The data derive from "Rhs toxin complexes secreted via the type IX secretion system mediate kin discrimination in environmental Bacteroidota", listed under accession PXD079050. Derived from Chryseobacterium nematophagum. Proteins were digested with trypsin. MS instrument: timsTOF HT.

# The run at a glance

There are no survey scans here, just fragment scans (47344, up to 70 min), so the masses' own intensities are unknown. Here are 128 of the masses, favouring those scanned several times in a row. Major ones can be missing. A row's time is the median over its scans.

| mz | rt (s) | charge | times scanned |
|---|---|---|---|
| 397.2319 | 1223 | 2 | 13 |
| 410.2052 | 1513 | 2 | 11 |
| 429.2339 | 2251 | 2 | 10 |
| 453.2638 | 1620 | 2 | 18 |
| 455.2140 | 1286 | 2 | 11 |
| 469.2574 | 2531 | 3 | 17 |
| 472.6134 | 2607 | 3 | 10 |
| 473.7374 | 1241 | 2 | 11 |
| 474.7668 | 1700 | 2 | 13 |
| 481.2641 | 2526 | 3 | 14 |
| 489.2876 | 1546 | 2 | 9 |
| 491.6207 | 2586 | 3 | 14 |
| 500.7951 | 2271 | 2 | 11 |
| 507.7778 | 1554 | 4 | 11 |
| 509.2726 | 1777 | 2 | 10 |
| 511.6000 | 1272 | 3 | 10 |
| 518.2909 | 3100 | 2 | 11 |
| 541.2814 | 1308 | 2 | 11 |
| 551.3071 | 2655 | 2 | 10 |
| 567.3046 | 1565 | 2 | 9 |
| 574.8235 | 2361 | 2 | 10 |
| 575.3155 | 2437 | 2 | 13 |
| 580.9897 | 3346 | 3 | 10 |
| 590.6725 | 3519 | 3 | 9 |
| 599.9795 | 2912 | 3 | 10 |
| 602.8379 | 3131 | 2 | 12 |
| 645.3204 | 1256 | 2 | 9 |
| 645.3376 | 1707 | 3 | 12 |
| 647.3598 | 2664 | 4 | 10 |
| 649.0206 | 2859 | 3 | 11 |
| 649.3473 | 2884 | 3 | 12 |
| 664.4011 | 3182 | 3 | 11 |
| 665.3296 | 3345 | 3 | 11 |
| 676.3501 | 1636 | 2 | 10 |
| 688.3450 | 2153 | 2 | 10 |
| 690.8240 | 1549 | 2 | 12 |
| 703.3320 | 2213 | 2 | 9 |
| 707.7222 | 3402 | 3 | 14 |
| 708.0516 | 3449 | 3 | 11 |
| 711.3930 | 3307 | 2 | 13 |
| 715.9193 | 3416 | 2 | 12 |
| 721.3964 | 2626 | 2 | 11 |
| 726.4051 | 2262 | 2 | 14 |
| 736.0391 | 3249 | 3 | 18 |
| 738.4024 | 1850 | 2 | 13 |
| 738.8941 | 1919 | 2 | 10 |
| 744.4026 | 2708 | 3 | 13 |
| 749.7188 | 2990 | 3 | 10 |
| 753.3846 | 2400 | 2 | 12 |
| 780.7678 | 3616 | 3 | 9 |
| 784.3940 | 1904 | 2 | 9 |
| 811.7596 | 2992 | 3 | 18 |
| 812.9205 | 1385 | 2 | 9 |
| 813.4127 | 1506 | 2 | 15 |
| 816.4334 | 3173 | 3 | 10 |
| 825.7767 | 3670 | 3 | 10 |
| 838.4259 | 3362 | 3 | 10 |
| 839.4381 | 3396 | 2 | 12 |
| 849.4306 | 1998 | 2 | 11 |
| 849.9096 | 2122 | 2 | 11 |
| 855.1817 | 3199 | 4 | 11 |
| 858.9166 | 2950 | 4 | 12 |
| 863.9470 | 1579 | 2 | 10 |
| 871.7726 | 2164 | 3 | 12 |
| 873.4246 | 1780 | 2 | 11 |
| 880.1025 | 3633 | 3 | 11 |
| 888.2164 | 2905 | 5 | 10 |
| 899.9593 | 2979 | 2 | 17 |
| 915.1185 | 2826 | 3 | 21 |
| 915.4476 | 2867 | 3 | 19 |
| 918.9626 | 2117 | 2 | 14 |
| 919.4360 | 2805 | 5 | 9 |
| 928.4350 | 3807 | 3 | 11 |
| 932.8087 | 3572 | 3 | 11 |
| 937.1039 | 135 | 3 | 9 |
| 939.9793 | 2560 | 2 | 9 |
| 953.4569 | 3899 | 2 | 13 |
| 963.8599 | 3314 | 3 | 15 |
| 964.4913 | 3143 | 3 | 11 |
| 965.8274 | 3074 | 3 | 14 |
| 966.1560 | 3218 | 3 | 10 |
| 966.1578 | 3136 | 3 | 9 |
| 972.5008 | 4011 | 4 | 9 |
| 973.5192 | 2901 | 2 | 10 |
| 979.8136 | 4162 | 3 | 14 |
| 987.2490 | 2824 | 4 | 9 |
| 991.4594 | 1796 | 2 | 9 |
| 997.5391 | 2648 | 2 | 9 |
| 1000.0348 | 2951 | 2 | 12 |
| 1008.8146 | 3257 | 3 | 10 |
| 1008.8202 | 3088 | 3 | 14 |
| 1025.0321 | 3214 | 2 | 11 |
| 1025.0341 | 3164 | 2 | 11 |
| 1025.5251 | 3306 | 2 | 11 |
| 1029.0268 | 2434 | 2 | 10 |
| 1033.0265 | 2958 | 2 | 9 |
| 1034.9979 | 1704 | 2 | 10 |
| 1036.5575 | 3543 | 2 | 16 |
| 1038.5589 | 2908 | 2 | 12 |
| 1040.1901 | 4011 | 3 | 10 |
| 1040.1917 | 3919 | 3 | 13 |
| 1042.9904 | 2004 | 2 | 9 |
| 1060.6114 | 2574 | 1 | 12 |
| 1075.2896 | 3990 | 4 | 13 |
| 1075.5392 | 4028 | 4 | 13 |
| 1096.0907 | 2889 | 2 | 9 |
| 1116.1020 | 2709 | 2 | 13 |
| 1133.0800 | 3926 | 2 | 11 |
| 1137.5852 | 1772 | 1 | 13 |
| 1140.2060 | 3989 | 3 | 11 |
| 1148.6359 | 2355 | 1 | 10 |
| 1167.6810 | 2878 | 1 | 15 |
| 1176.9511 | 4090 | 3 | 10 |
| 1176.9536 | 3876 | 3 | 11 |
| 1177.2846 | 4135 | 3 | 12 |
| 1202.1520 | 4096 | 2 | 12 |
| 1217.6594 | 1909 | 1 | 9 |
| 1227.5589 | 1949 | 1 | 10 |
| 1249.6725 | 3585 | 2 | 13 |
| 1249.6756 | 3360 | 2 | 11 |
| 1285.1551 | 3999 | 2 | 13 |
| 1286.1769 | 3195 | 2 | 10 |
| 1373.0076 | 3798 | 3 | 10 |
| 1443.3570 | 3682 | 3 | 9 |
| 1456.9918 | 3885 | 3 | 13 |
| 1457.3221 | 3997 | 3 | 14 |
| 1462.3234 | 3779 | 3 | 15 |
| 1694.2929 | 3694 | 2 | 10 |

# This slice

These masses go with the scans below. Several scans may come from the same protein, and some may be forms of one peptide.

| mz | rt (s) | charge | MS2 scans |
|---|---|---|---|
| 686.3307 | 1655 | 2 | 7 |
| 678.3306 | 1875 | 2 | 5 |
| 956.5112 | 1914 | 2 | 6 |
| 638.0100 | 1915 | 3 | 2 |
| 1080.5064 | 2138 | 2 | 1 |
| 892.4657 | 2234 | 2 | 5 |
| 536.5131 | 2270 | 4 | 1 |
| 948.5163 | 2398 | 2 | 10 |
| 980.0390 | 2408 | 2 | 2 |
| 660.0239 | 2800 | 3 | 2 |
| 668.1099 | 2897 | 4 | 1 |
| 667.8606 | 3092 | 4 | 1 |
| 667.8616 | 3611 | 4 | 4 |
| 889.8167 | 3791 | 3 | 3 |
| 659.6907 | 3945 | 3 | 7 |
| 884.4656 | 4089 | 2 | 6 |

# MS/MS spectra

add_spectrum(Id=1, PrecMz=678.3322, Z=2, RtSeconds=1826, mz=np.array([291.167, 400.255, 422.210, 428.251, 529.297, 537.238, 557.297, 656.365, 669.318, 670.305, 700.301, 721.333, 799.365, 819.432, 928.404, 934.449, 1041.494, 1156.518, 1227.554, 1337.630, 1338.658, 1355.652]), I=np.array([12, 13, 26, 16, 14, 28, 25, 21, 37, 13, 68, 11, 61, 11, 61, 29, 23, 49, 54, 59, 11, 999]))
Leading candidate: KADIEVYDMSGK
Chance of being right: 0.99
Protein: T9SS C-terminal target domain-containing protein (D1632_04700, A0A3M7LCL1)
Ion assignments: 291.167 y3, 400.255 a4, 422.210 y4, 428.251 b4, 529.297 a5, 537.238 y5, 557.297 b5, 656.365 b6, 669.318 parent-18^2, 700.301 y6, 799.365 y7, 819.432 b7, 928.404 y8, 934.449 b8, 1041.494 y9, 1156.518 y10, 1227.554 y11, 1355.652 parent

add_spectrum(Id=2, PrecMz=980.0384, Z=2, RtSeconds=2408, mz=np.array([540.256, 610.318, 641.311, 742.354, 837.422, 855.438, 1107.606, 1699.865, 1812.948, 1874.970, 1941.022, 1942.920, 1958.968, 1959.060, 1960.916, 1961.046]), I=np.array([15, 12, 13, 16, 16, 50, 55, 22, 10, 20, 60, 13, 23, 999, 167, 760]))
Leading candidate: unknown

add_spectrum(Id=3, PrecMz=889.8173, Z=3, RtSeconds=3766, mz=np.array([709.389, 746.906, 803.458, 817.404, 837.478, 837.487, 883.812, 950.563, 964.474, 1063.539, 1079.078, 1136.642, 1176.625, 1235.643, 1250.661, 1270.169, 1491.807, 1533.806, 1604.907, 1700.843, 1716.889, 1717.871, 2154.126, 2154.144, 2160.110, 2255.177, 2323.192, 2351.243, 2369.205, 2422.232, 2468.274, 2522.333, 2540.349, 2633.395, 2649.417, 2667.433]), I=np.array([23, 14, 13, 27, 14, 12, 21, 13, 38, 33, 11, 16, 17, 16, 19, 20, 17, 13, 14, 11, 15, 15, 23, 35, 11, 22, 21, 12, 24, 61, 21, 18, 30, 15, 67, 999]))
Leading candidate: KAVNTSTDFVIQLDNAIKNSYVVK
Chance of being right: 0.99
Protein: T9SS C-terminal target domain-containing protein (D1632_04700, A0A3M7LCL1)
Ion assignments: 709.389 y6, 817.404 b8, 837.487 y7, 883.812 parent-18^3, 950.563 y8, 964.474 b9, 1063.539 b10, 1176.625 b11, 1250.661 y11, 1270.169 y23^2, 1491.807 y13, 1604.907 y14, 1700.843 b16-17, 1717.871 b16, 2154.144 y19, 2160.110 b20, 2255.177 y20, 2323.192 b21, 2351.243 y21-18, 2369.205 y21, 2422.232 b22, 2468.274 y22, 2522.333 y23-17, 2667.433 parent

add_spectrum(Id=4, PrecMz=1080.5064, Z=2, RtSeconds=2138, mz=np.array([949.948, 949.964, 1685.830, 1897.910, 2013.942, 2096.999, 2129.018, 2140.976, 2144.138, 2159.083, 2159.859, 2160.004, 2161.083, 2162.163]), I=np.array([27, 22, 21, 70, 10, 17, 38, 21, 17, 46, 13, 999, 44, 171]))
Leading candidate: FDPN(deam)WKKADIEVYDM(ox)SGK
Chance of being right: 0.45
Not ruled out: anything else (0.55)
Protein: T9SS C-terminal target domain-containing protein (D1632_04700, A0A3M7LCL1), if the peptide is right
Ion assignments: 1685.830 y14, 1897.910 y16, 2160.004 parent

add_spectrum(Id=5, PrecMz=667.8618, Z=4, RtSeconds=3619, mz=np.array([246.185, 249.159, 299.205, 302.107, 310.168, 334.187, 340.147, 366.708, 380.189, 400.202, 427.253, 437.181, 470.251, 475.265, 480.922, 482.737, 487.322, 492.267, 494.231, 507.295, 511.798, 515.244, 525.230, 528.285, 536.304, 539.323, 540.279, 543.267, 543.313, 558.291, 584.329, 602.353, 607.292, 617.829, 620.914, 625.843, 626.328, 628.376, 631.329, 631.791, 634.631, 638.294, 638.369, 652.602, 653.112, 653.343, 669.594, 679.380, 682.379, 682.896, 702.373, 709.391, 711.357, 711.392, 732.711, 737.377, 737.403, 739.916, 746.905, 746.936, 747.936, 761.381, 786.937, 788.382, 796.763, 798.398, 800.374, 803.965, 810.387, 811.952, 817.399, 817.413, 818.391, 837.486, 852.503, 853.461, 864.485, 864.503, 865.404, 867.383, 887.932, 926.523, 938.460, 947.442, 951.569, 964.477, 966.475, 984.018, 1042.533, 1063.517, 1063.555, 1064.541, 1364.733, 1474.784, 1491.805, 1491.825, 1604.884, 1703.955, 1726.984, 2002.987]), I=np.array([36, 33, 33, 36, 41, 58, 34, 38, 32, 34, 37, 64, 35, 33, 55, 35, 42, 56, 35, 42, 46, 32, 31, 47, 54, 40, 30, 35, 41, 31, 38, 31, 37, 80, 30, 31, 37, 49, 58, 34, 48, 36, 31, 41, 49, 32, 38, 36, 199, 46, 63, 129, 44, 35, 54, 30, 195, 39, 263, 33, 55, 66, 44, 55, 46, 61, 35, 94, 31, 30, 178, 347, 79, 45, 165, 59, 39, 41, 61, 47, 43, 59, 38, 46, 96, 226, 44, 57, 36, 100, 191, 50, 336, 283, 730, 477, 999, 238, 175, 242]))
Compared with scan 3, this peptide measures about 0.99 Da heavier. The peaks in common include that scan's b8, b9, b10, y6 and y7.
Leading candidate: KAVNTSTDFVIQ(deam)LDNAIKNSYVVK
Chance of being right: 0.80
Not ruled out: anything else (0.20)
Protein: T9SS C-terminal target domain-containing protein (D1632_04700, A0A3M7LCL1), if the peptide is right
Ion assignments: 246.185 y2, 299.205 b3, 400.202 b8-18^2, 482.737 b9^2, 625.843 y11^2, 653.343 b12^2, 682.379 y12^2, 702.373 b7, 709.391 y6, 746.905 y13^2, 800.374 b8-17, 817.399 b8, 837.486 y7, 926.523 y16^2, 947.442 b9-17, 964.477 b9, 984.018 y17^2, 1063.555 b10, 1474.784 y13-18

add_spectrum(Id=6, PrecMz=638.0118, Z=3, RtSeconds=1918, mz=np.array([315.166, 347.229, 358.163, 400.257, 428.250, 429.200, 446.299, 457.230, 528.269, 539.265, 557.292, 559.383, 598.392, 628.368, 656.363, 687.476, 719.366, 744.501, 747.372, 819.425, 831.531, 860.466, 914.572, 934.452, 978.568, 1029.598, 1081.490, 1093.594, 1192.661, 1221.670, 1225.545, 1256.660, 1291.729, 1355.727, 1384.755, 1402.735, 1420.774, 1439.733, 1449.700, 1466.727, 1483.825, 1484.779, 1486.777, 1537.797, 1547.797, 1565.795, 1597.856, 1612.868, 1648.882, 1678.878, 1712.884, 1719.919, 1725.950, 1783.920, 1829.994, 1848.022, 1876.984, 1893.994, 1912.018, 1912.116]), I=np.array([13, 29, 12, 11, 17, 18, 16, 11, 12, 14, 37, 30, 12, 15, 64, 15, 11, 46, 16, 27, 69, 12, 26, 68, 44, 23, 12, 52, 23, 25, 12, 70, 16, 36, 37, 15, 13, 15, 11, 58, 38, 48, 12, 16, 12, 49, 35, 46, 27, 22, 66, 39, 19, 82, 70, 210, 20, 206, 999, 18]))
Relative to scan 1, this peptide measures about 556.36 Da heavier. Shared peaks include scan 1's b4, b5, b6, b7 and b8. Shifted by that mass: scan 1's y4 to 978.568 (y9 here), y5 to 1093.594 (y10 here), y6 to 1256.660 (y11 here), y7 to 1355.727 (y12 here), y8 to 1484.779 (y13 here).
Leading candidate: KADIEVYDM(ox)SGKLVISK
Chance of being right: 0.99
Protein: T9SS C-terminal target domain-containing protein (D1632_04700, A0A3M7LCL1)
Ion assignments: 315.166 b3, 347.229 y3, 358.163 int. DIE, 400.257 a4, 428.250 b4, 429.200 int. ADIE, 446.299 y4, 457.230 int. DIEV, 557.292 b5, 559.383 y5, 628.368 a6, 656.363 b6, 687.476 y6, 744.501 y7, 819.425 b7, 831.531 y8, 914.572 y9-64, 934.452 b8, 978.568 y9, 1029.598 y10-64, 1081.490 b9, 1093.594 y10, 1192.661 y11-64, 1225.545 b11, 1256.660 y11, 1291.729 y12-64, 1355.727 y12, 1402.735 b13-64, 1420.774 y13-64, 1449.700 b13-17, 1466.727 b13, 1484.779 y13, 1537.797 a14, 1565.795 b14, 1597.856 y14, 1648.882 y15-64, 1678.878 b15, 1712.884 y15, 1719.919 y16-64, 1783.920 y16, 1912.018 parent

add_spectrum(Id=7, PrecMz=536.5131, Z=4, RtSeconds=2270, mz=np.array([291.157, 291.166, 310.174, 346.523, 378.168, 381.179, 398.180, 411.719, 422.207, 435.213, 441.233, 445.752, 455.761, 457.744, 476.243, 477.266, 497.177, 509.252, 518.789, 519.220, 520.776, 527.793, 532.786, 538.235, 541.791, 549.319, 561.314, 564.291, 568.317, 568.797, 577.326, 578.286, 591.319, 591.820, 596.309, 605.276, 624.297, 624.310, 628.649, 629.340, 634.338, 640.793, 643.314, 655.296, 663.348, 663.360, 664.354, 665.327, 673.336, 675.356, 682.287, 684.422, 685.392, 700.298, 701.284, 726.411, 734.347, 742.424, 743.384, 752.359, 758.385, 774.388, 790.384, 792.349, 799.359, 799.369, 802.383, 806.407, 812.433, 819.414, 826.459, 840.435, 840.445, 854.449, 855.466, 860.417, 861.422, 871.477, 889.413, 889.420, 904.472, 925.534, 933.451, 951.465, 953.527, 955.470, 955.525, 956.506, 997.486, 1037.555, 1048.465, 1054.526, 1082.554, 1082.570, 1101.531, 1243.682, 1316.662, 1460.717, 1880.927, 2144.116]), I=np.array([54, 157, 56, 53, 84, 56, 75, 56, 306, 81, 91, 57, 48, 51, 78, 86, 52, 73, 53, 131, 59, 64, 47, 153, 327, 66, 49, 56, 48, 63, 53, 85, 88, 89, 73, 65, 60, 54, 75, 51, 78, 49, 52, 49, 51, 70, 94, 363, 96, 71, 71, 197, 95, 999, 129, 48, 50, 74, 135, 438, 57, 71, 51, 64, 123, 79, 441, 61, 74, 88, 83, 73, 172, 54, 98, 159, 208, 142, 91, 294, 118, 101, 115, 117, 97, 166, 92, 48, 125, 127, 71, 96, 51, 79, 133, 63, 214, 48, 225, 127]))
Compared with scan 1, this peptide measures about 787.37 Da heavier. The peaks in common include that scan's y3, y4, y6 and y7.
Leading candidate: FDPNWKKADIEVYDMSGK
Chance of being right: 0.90
Protein: T9SS C-terminal target domain-containing protein (D1632_04700, A0A3M7LCL1)
Ion assignments: 291.166 y3, 422.207 y4, 519.220 y5-18, 605.276 y11-18^2, 682.287 y6-18, 700.298 y6, 799.369 y7, 861.422 b14^2, 1880.927 y16

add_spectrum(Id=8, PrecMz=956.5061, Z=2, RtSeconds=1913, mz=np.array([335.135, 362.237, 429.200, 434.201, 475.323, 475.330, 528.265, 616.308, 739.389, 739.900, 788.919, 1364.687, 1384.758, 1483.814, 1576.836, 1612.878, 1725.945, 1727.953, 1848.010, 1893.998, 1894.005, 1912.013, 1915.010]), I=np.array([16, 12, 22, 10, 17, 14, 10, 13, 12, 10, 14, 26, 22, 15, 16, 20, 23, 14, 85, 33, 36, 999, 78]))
Leading candidate: ADIEVYDM(ox)SGKLVISKK
Chance of being right: 0.90
Protein: T9SS C-terminal target domain-containing protein (D1632_04700, A0A3M7LCL1)
Ion assignments: 362.237 y3, 429.200 b4, 475.323 y4, 528.265 b5, 1384.758 y12, 1483.814 y13, 1612.878 y14, 1725.945 y15, 1912.013 parent
Probable second peptide in the scan: GNYVISIETENETVSKK [z=2] - 335.135 b3, 434.201 b4, 1364.687 y12, 1576.836 y14

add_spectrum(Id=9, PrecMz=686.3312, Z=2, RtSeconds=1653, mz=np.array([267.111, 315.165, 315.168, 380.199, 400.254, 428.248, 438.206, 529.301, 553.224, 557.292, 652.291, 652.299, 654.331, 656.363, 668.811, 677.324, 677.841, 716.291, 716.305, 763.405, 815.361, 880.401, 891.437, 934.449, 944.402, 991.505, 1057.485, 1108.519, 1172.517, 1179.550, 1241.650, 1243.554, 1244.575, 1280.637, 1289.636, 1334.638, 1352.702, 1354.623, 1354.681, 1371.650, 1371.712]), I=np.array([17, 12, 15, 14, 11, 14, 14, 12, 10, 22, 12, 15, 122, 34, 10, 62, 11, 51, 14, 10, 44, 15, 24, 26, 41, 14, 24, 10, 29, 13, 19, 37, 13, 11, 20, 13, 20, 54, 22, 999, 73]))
Against scan 1, the neutral mass is about 16.00 Da heavier. Recurring here: scan 1's b4, b5, b6 and b8. Shifted by that mass: that scan's y4 to 438.206, y5 to 553.224, y6 to 716.291, y7 to 815.361, y8 to 944.402.
Leading candidate: KADIEVYDM(ox)SGK
Chance of being right: 0.99
Protein: T9SS C-terminal target domain-containing protein (D1632_04700, A0A3M7LCL1)
Ion assignments: 315.168 b3, 400.254 a4, 428.248 b4, 438.206 y4, 529.301 a5, 553.224 y5, 557.292 b5, 652.291 y6-64, 654.331 parent-64^2, 656.363 b6, 677.324 parent-18^2, 716.291 y6, 815.361 y7, 880.401 y8-64, 934.449 b8, 944.402 y8, 1057.485 y9, 1108.519 y10-64, 1172.517 y10, 1179.550 y11-64, 1243.554 y11, 1371.650 parent

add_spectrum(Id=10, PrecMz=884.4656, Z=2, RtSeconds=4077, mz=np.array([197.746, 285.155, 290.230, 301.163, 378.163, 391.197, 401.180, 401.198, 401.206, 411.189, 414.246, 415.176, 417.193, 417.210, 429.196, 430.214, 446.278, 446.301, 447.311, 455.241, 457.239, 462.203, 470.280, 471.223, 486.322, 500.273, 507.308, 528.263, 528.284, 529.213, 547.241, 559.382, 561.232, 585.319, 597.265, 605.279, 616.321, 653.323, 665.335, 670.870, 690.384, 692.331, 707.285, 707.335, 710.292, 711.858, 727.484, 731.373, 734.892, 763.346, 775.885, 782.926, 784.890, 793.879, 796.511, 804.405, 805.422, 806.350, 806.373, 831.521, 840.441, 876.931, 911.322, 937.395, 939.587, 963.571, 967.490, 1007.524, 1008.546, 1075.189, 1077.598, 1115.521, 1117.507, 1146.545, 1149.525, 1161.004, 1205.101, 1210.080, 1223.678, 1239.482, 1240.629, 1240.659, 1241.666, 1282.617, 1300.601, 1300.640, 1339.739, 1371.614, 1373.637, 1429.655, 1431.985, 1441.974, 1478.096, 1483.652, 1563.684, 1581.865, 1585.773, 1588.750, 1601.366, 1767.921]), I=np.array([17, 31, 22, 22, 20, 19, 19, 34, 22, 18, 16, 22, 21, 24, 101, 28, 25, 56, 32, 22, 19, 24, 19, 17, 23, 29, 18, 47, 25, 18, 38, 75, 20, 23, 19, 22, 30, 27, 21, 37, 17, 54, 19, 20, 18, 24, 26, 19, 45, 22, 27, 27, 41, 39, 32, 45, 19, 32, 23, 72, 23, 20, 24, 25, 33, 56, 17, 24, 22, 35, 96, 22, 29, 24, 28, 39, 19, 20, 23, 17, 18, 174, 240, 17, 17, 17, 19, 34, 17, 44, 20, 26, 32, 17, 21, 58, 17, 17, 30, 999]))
Against scan 8, the neutral mass is about 144.08 Da lighter. Recurring here: scan 8's b4 and b5. Shifted by that mass: scan 8's y12 to 1240.659 (y11 here), y13 to 1339.739 (y12 here), y15 to 1581.865 (y14 here).
Leading candidate: ADIEVYDMSGKLVISK
Chance of being right: 0.99
Protein: T9SS C-terminal target domain-containing protein (D1632_04700, A0A3M7LCL1)
Ion assignments: 378.163 int. VYD, 401.206 a4, 411.189 b4-18, 429.196 b4, 446.301 y4, 500.273 a5, 528.263 b5, 559.382 y5, 605.279 b11^2, 727.484 y7-17, 734.892 y13^2, 782.926 y14-17^2, 806.350 b7, 831.521 y8, 840.441 y15-17^2, 937.395 b8, 1077.598 y10, 1240.659 y11, 1241.666 y11 13C, 1339.739 y12, 1581.865 y14, 1767.921 parent

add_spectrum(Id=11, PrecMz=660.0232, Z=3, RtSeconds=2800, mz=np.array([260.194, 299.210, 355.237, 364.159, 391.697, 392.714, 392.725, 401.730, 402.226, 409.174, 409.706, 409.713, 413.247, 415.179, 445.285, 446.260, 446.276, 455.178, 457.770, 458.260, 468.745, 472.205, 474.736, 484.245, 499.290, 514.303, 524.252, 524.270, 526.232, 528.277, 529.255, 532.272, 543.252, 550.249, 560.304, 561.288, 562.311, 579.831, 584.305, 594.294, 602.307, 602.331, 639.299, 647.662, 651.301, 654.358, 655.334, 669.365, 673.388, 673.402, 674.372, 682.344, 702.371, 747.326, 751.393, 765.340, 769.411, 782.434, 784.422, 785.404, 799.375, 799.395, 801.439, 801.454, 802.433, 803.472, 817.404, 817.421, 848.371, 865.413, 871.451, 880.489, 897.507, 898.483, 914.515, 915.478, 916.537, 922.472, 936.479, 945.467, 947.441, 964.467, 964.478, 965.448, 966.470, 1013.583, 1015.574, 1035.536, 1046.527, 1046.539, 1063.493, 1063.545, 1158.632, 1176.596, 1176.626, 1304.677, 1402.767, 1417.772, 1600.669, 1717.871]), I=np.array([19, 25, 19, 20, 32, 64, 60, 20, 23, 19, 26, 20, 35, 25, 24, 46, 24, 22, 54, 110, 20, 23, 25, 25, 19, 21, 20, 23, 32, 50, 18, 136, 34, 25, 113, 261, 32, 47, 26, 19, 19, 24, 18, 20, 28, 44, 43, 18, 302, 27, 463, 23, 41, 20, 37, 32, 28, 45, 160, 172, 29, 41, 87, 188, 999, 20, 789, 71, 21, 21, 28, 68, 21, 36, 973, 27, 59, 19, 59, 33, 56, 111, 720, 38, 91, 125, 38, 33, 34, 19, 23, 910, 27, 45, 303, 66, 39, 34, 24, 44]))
Compared with scan 3, the neutral mass is about 689.38 Da lighter. Recurring here: scan 3's b8, b9, b10 and b11. Shifted by that mass: scan 3's y11 to 561.288 (y5 here), y13 to 802.433 (y7 here).
Leading candidate: KAVNTSTDFVIQLDN(deam)AIK
Chance of being right: 0.95
Protein: T9SS C-terminal target domain-containing protein (D1632_04700, A0A3M7LCL1)
Ion assignments: 260.194 y2, 299.210 b3, 355.237 int. IQL, 392.714 y7-18^2, 413.247 b4, 415.179 int. LDN(deam)A, 446.260 y4, 458.260 y8^2, 472.205 int. QLDN(deam), 499.290 y9-17^2, 514.303 b5, 532.272 b10^2, 561.288 y5, 584.305 b6-17, 654.358 parent-17^3, 674.372 y6, 702.371 b7, 784.422 y7-18, 785.404 y7-17, 799.395 b8-18, 802.433 y7, 817.404 b8, 897.507 y8-18, 898.483 y8-17, 936.479 a9, 947.441 b9-17, 964.478 b9, 1046.527 b10-17, 1063.545 b10, 1158.632 b11-18, 1176.626 b11, 1304.677 b12, 1417.772 b13

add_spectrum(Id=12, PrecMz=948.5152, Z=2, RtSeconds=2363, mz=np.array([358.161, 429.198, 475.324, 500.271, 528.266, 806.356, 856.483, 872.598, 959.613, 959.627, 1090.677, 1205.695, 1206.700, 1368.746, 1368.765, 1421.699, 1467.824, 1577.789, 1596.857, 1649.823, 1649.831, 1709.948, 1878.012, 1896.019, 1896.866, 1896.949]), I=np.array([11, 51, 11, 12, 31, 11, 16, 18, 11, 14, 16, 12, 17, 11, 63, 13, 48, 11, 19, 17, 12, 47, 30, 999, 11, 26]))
Compared with scan 8, this peptide measures about 15.98 Da lighter. Recurring here: that scan's b4, b5 and y4. Shifted by that mass: that scan's y12 to 1368.746, y13 to 1467.824, y15 to 1709.948.
Leading candidate: ADIEVYDMSGKLVISKK
Chance of being right: 0.99
Protein: T9SS C-terminal target domain-containing protein (D1632_04700, A0A3M7LCL1)
Ion assignments: 429.198 b4, 475.324 y4, 500.271 a5, 528.266 b5, 806.356 b7, 872.598 y8, 959.627 y9, 1090.677 y10, 1205.695 y11, 1206.700 y11 13C, 1368.746 y12, 1421.699 b13, 1467.824 y13, 1596.857 y14, 1709.948 y15, 1896.019 parent

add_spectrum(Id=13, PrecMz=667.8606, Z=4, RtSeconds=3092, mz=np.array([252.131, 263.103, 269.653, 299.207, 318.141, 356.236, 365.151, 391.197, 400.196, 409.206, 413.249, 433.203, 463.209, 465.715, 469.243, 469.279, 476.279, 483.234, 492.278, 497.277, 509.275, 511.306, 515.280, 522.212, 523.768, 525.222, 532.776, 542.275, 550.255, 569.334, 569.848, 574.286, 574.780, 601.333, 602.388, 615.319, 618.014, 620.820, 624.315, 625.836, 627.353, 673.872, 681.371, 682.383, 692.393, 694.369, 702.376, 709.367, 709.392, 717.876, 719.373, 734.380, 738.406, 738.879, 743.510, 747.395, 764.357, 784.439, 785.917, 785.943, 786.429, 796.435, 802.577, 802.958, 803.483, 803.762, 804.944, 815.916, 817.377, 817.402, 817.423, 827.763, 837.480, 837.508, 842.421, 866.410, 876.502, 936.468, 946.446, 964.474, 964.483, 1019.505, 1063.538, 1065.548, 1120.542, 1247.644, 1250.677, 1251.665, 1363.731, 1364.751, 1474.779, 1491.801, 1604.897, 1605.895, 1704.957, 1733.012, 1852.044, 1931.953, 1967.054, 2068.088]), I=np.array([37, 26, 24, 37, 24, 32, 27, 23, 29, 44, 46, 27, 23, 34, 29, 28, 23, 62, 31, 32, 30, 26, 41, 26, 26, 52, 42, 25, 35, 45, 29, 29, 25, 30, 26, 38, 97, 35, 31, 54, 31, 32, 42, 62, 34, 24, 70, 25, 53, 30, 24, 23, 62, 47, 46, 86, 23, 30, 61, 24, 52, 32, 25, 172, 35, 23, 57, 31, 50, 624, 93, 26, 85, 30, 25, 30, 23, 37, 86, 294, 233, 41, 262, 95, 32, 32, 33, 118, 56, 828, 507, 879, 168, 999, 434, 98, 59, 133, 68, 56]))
Leading candidate: KAVNTSTDFVIQLDNAIKNSYVVK as its M+1 isotope
Chance of being right: 0.90
Protein: T9SS C-terminal target domain-containing protein (D1632_04700, A0A3M7LCL1)
Ion assignments: 263.103 int. DF, 299.207 b3, 400.196 b8-18^2, 409.206 b8^2, 413.249 b4, 497.277 b5-17, 511.306 y9^2, 523.768 b10-17^2, 601.333 b6, 625.836 y11^2, 673.872 y12-17^2, 682.383 y12^2, 702.376 b7, 709.392 y6, 802.958 y14^2, 817.402 b8, 837.480 y7, 946.446 b9-18, 964.474 b9, 1063.538 b10, 1250.677 y11, 1363.731 y12, 1474.779 y13-17, 1491.801 y13, 1604.897 y14, 1605.895 y14 13C

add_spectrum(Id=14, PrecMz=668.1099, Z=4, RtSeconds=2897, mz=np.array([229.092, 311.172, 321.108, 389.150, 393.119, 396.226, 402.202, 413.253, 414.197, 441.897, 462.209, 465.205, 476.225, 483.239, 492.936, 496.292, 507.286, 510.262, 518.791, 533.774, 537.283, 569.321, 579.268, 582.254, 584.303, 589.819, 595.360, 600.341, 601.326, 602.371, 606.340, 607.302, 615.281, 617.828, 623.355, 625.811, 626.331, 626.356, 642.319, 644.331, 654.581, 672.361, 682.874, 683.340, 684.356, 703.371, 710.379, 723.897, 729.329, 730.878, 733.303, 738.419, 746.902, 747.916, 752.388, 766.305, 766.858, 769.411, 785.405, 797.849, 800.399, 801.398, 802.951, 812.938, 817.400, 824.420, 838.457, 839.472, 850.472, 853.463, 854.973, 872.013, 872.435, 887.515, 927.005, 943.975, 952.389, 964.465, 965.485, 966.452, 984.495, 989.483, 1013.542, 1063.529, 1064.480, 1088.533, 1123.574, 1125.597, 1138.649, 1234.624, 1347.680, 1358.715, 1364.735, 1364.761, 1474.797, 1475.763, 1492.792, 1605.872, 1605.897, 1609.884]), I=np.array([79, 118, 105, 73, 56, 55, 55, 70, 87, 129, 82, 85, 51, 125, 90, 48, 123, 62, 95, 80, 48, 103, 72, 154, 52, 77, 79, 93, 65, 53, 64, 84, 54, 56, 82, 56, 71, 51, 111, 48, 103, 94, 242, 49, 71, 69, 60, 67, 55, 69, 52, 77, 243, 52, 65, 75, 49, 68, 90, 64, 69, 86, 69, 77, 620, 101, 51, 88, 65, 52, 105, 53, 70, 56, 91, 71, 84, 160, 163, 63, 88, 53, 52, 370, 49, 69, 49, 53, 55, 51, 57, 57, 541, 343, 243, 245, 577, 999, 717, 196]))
Leading candidate: KAVNTSTDFVIQLDNAIKN(deam)SYVVK as its M+1 isotope
Chance of being right: 0.55
Not ruled out: KAVNTSTDFVIQ(deam)LDNAIKN(deam)SYVVK (0.05); anything else (0.40)
Protein: T9SS C-terminal target domain-containing protein (D1632_04700, A0A3M7LCL1), if the peptide is right
Ion assignments (top candidate): 396.226 b4-17, 413.253 b4, 414.197 int. LDNA, 496.292 b5-18, 584.303 b6-17, 601.326 b6, 617.828 y11-17^2, 626.331 y11^2, 644.331 b12-17^2, 682.874 y12^2, 684.356 b7-18, 710.379 y6, 746.902 y13^2, 817.400 b8, 838.457 y7, 964.465 b9, 1063.529 b10, 1234.624 y11-17, 1364.735 y12, 1474.797 y13-18, 1475.763 y13-17, 1492.792 y13, 1605.897 y14

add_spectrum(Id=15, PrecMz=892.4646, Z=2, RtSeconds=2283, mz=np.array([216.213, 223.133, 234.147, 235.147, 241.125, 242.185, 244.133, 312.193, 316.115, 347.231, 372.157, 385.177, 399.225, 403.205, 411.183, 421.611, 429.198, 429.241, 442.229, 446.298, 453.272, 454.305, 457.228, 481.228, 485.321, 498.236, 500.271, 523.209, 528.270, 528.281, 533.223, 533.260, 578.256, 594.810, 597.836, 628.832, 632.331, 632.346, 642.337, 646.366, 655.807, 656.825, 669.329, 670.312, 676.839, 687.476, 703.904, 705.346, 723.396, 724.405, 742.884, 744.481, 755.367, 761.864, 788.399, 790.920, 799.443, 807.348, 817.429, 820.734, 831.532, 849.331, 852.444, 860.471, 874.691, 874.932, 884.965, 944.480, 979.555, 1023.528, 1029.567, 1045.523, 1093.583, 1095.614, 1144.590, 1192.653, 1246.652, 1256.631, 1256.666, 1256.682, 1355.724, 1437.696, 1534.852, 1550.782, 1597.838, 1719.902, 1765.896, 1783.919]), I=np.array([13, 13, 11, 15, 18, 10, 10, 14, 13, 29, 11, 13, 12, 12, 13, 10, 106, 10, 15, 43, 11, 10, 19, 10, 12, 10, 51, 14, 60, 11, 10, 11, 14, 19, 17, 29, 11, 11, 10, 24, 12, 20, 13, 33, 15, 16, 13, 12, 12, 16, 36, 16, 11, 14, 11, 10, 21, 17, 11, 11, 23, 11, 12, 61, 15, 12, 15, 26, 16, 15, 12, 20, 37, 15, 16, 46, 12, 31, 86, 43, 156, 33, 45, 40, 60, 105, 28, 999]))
Against scan 10, the neutral mass is about 16.00 Da heavier. The peaks in common include scan 10's b4, b5, y4 and y8. Shifted by that mass, divided by the ion's charge: that scan's y10 to 1093.583, y11 to 1256.666, y12 to 1355.724, y13^2 to 742.884, y14 to 1597.838.
Leading candidate: ADIEVYDM(ox)SGKLVISK
Chance of being right: 0.99
Protein: T9SS C-terminal target domain-containing protein (D1632_04700, A0A3M7LCL1)
Ion assignments: 234.147 y2, 347.231 y3, 411.183 b4-18, 429.198 b4, 446.298 y4, 457.228 int. DIEV, 500.271 a5, 528.270 b5, 628.832 y11^2, 687.476 y6, 742.884 y13^2, 790.920 y14-17^2, 799.443 y14^2, 831.532 y8, 1093.583 y10, 1192.653 y11-64, 1256.666 y11, 1355.724 y12, 1437.696 b13, 1550.782 b14, 1597.838 y14, 1783.919 parent

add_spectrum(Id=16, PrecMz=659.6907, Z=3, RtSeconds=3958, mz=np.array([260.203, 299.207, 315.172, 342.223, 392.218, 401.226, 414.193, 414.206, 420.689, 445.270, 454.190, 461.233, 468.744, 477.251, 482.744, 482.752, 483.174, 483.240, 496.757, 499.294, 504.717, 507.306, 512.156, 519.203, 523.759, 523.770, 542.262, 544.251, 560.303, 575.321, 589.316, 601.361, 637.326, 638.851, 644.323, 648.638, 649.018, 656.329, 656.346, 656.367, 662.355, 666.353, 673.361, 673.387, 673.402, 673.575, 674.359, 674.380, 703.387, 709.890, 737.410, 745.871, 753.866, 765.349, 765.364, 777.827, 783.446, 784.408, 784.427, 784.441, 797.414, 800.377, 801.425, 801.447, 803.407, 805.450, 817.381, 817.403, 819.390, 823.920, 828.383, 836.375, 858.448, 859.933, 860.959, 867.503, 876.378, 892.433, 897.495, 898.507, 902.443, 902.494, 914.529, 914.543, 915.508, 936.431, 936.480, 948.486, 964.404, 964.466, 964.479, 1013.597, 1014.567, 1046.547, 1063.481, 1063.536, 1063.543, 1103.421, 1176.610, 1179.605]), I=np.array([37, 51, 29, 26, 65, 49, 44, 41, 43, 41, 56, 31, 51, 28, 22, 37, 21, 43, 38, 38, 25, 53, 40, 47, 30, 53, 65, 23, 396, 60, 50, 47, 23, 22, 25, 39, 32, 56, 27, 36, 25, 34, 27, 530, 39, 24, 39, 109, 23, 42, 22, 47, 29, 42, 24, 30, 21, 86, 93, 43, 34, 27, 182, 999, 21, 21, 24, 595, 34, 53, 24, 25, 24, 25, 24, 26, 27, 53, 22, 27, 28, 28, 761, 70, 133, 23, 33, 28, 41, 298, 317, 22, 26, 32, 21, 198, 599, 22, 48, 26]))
Compared with scan 11, this peptide measures about 1.00 Da lighter. Recurring here: scan 11's b3, b8, b9, b10 and b11. Shifted by that mass: that scan's y4 to 445.270, y5 to 560.303, y6 to 673.387, y7 to 801.447.
Leading candidate: KAVNTSTDFVIQLDNAIK
Chance of being right: 0.99
Protein: T9SS C-terminal target domain-containing protein (D1632_04700, A0A3M7LCL1)
Ion assignments: 299.207 b3, 392.218 y7-18^2, 401.226 y7^2, 445.270 y4, 482.744 b9^2, 507.306 y9^2, 523.759 b10-17^2, 560.303 y5, 644.323 b12-17^2, 656.367 y6-17, 673.387 y6, 784.427 y7-17, 800.377 b8-17, 801.447 y7, 817.403 b8, 823.920 b15^2, 897.495 y8-17, 914.529 y8, 936.480 a9, 964.479 b9, 1013.597 y9, 1063.543 b10, 1176.610 b11

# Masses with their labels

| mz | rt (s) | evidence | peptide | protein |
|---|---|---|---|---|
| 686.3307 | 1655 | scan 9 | KADIEVYDM(ox)SGK | T9SS C-terminal target domain-containing protein (A0A3M7LCL1) |
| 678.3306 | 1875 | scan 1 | KADIEVYDMSGK | T9SS C-terminal target domain-containing protein (A0A3M7LCL1) |
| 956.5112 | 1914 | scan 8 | ADIEVYDM(ox)SGKLVISKK | T9SS C-terminal target domain-containing protein (A0A3M7LCL1) |
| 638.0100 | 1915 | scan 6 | KADIEVYDM(ox)SGKLVISK | T9SS C-terminal target domain-containing protein (A0A3M7LCL1) |
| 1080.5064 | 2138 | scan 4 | FDPN(deam)WKKADIEVYDM(ox)SGK (only a guess) | T9SS C-terminal target domain-containing protein (A0A3M7LCL1), if the peptide is right |
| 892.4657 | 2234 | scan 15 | ADIEVYDM(ox)SGKLVISK | T9SS C-terminal target domain-containing protein (A0A3M7LCL1) |
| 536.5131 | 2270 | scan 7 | FDPNWKKADIEVYDMSGK | T9SS C-terminal target domain-containing protein (A0A3M7LCL1) |
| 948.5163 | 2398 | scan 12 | ADIEVYDMSGKLVISKK | T9SS C-terminal target domain-containing protein (A0A3M7LCL1) |
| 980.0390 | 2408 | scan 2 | no label | - |
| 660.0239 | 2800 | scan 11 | KAVNTSTDFVIQLDN(deam)AIK | T9SS C-terminal target domain-containing protein (A0A3M7LCL1) |
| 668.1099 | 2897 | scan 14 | KAVNTSTDFVIQLDNAIKN(deam)SYVVK as its M+1 isotope (uncertain) | T9SS C-terminal target domain-containing protein (A0A3M7LCL1), if the peptide is right |
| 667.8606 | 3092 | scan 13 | KAVNTSTDFVIQLDNAIKNSYVVK as its M+1 isotope | T9SS C-terminal target domain-containing protein (A0A3M7LCL1) |
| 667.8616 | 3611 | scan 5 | KAVNTSTDFVIQ(deam)LDNAIKNSYVVK (uncertain) | T9SS C-terminal target domain-containing protein (A0A3M7LCL1), if the peptide is right |
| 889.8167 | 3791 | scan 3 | KAVNTSTDFVIQLDNAIKNSYVVK | T9SS C-terminal target domain-containing protein (A0A3M7LCL1) |
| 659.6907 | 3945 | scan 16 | KAVNTSTDFVIQLDNAIK | T9SS C-terminal target domain-containing protein (A0A3M7LCL1) |
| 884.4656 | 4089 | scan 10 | ADIEVYDMSGKLVISK | T9SS C-terminal target domain-containing protein (A0A3M7LCL1) |

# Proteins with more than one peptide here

- Scans 1, 3, 6, 7, 8, 9, 10, 11, 12, 13, 15 and 16: 7 peptides of T9SS C-terminal target domain-containing protein (D1632_04700, A0A3M7LCL1). These scans cover residues 592-638 of its 653 residues. Scans 4, 5 and 14 may belong here too.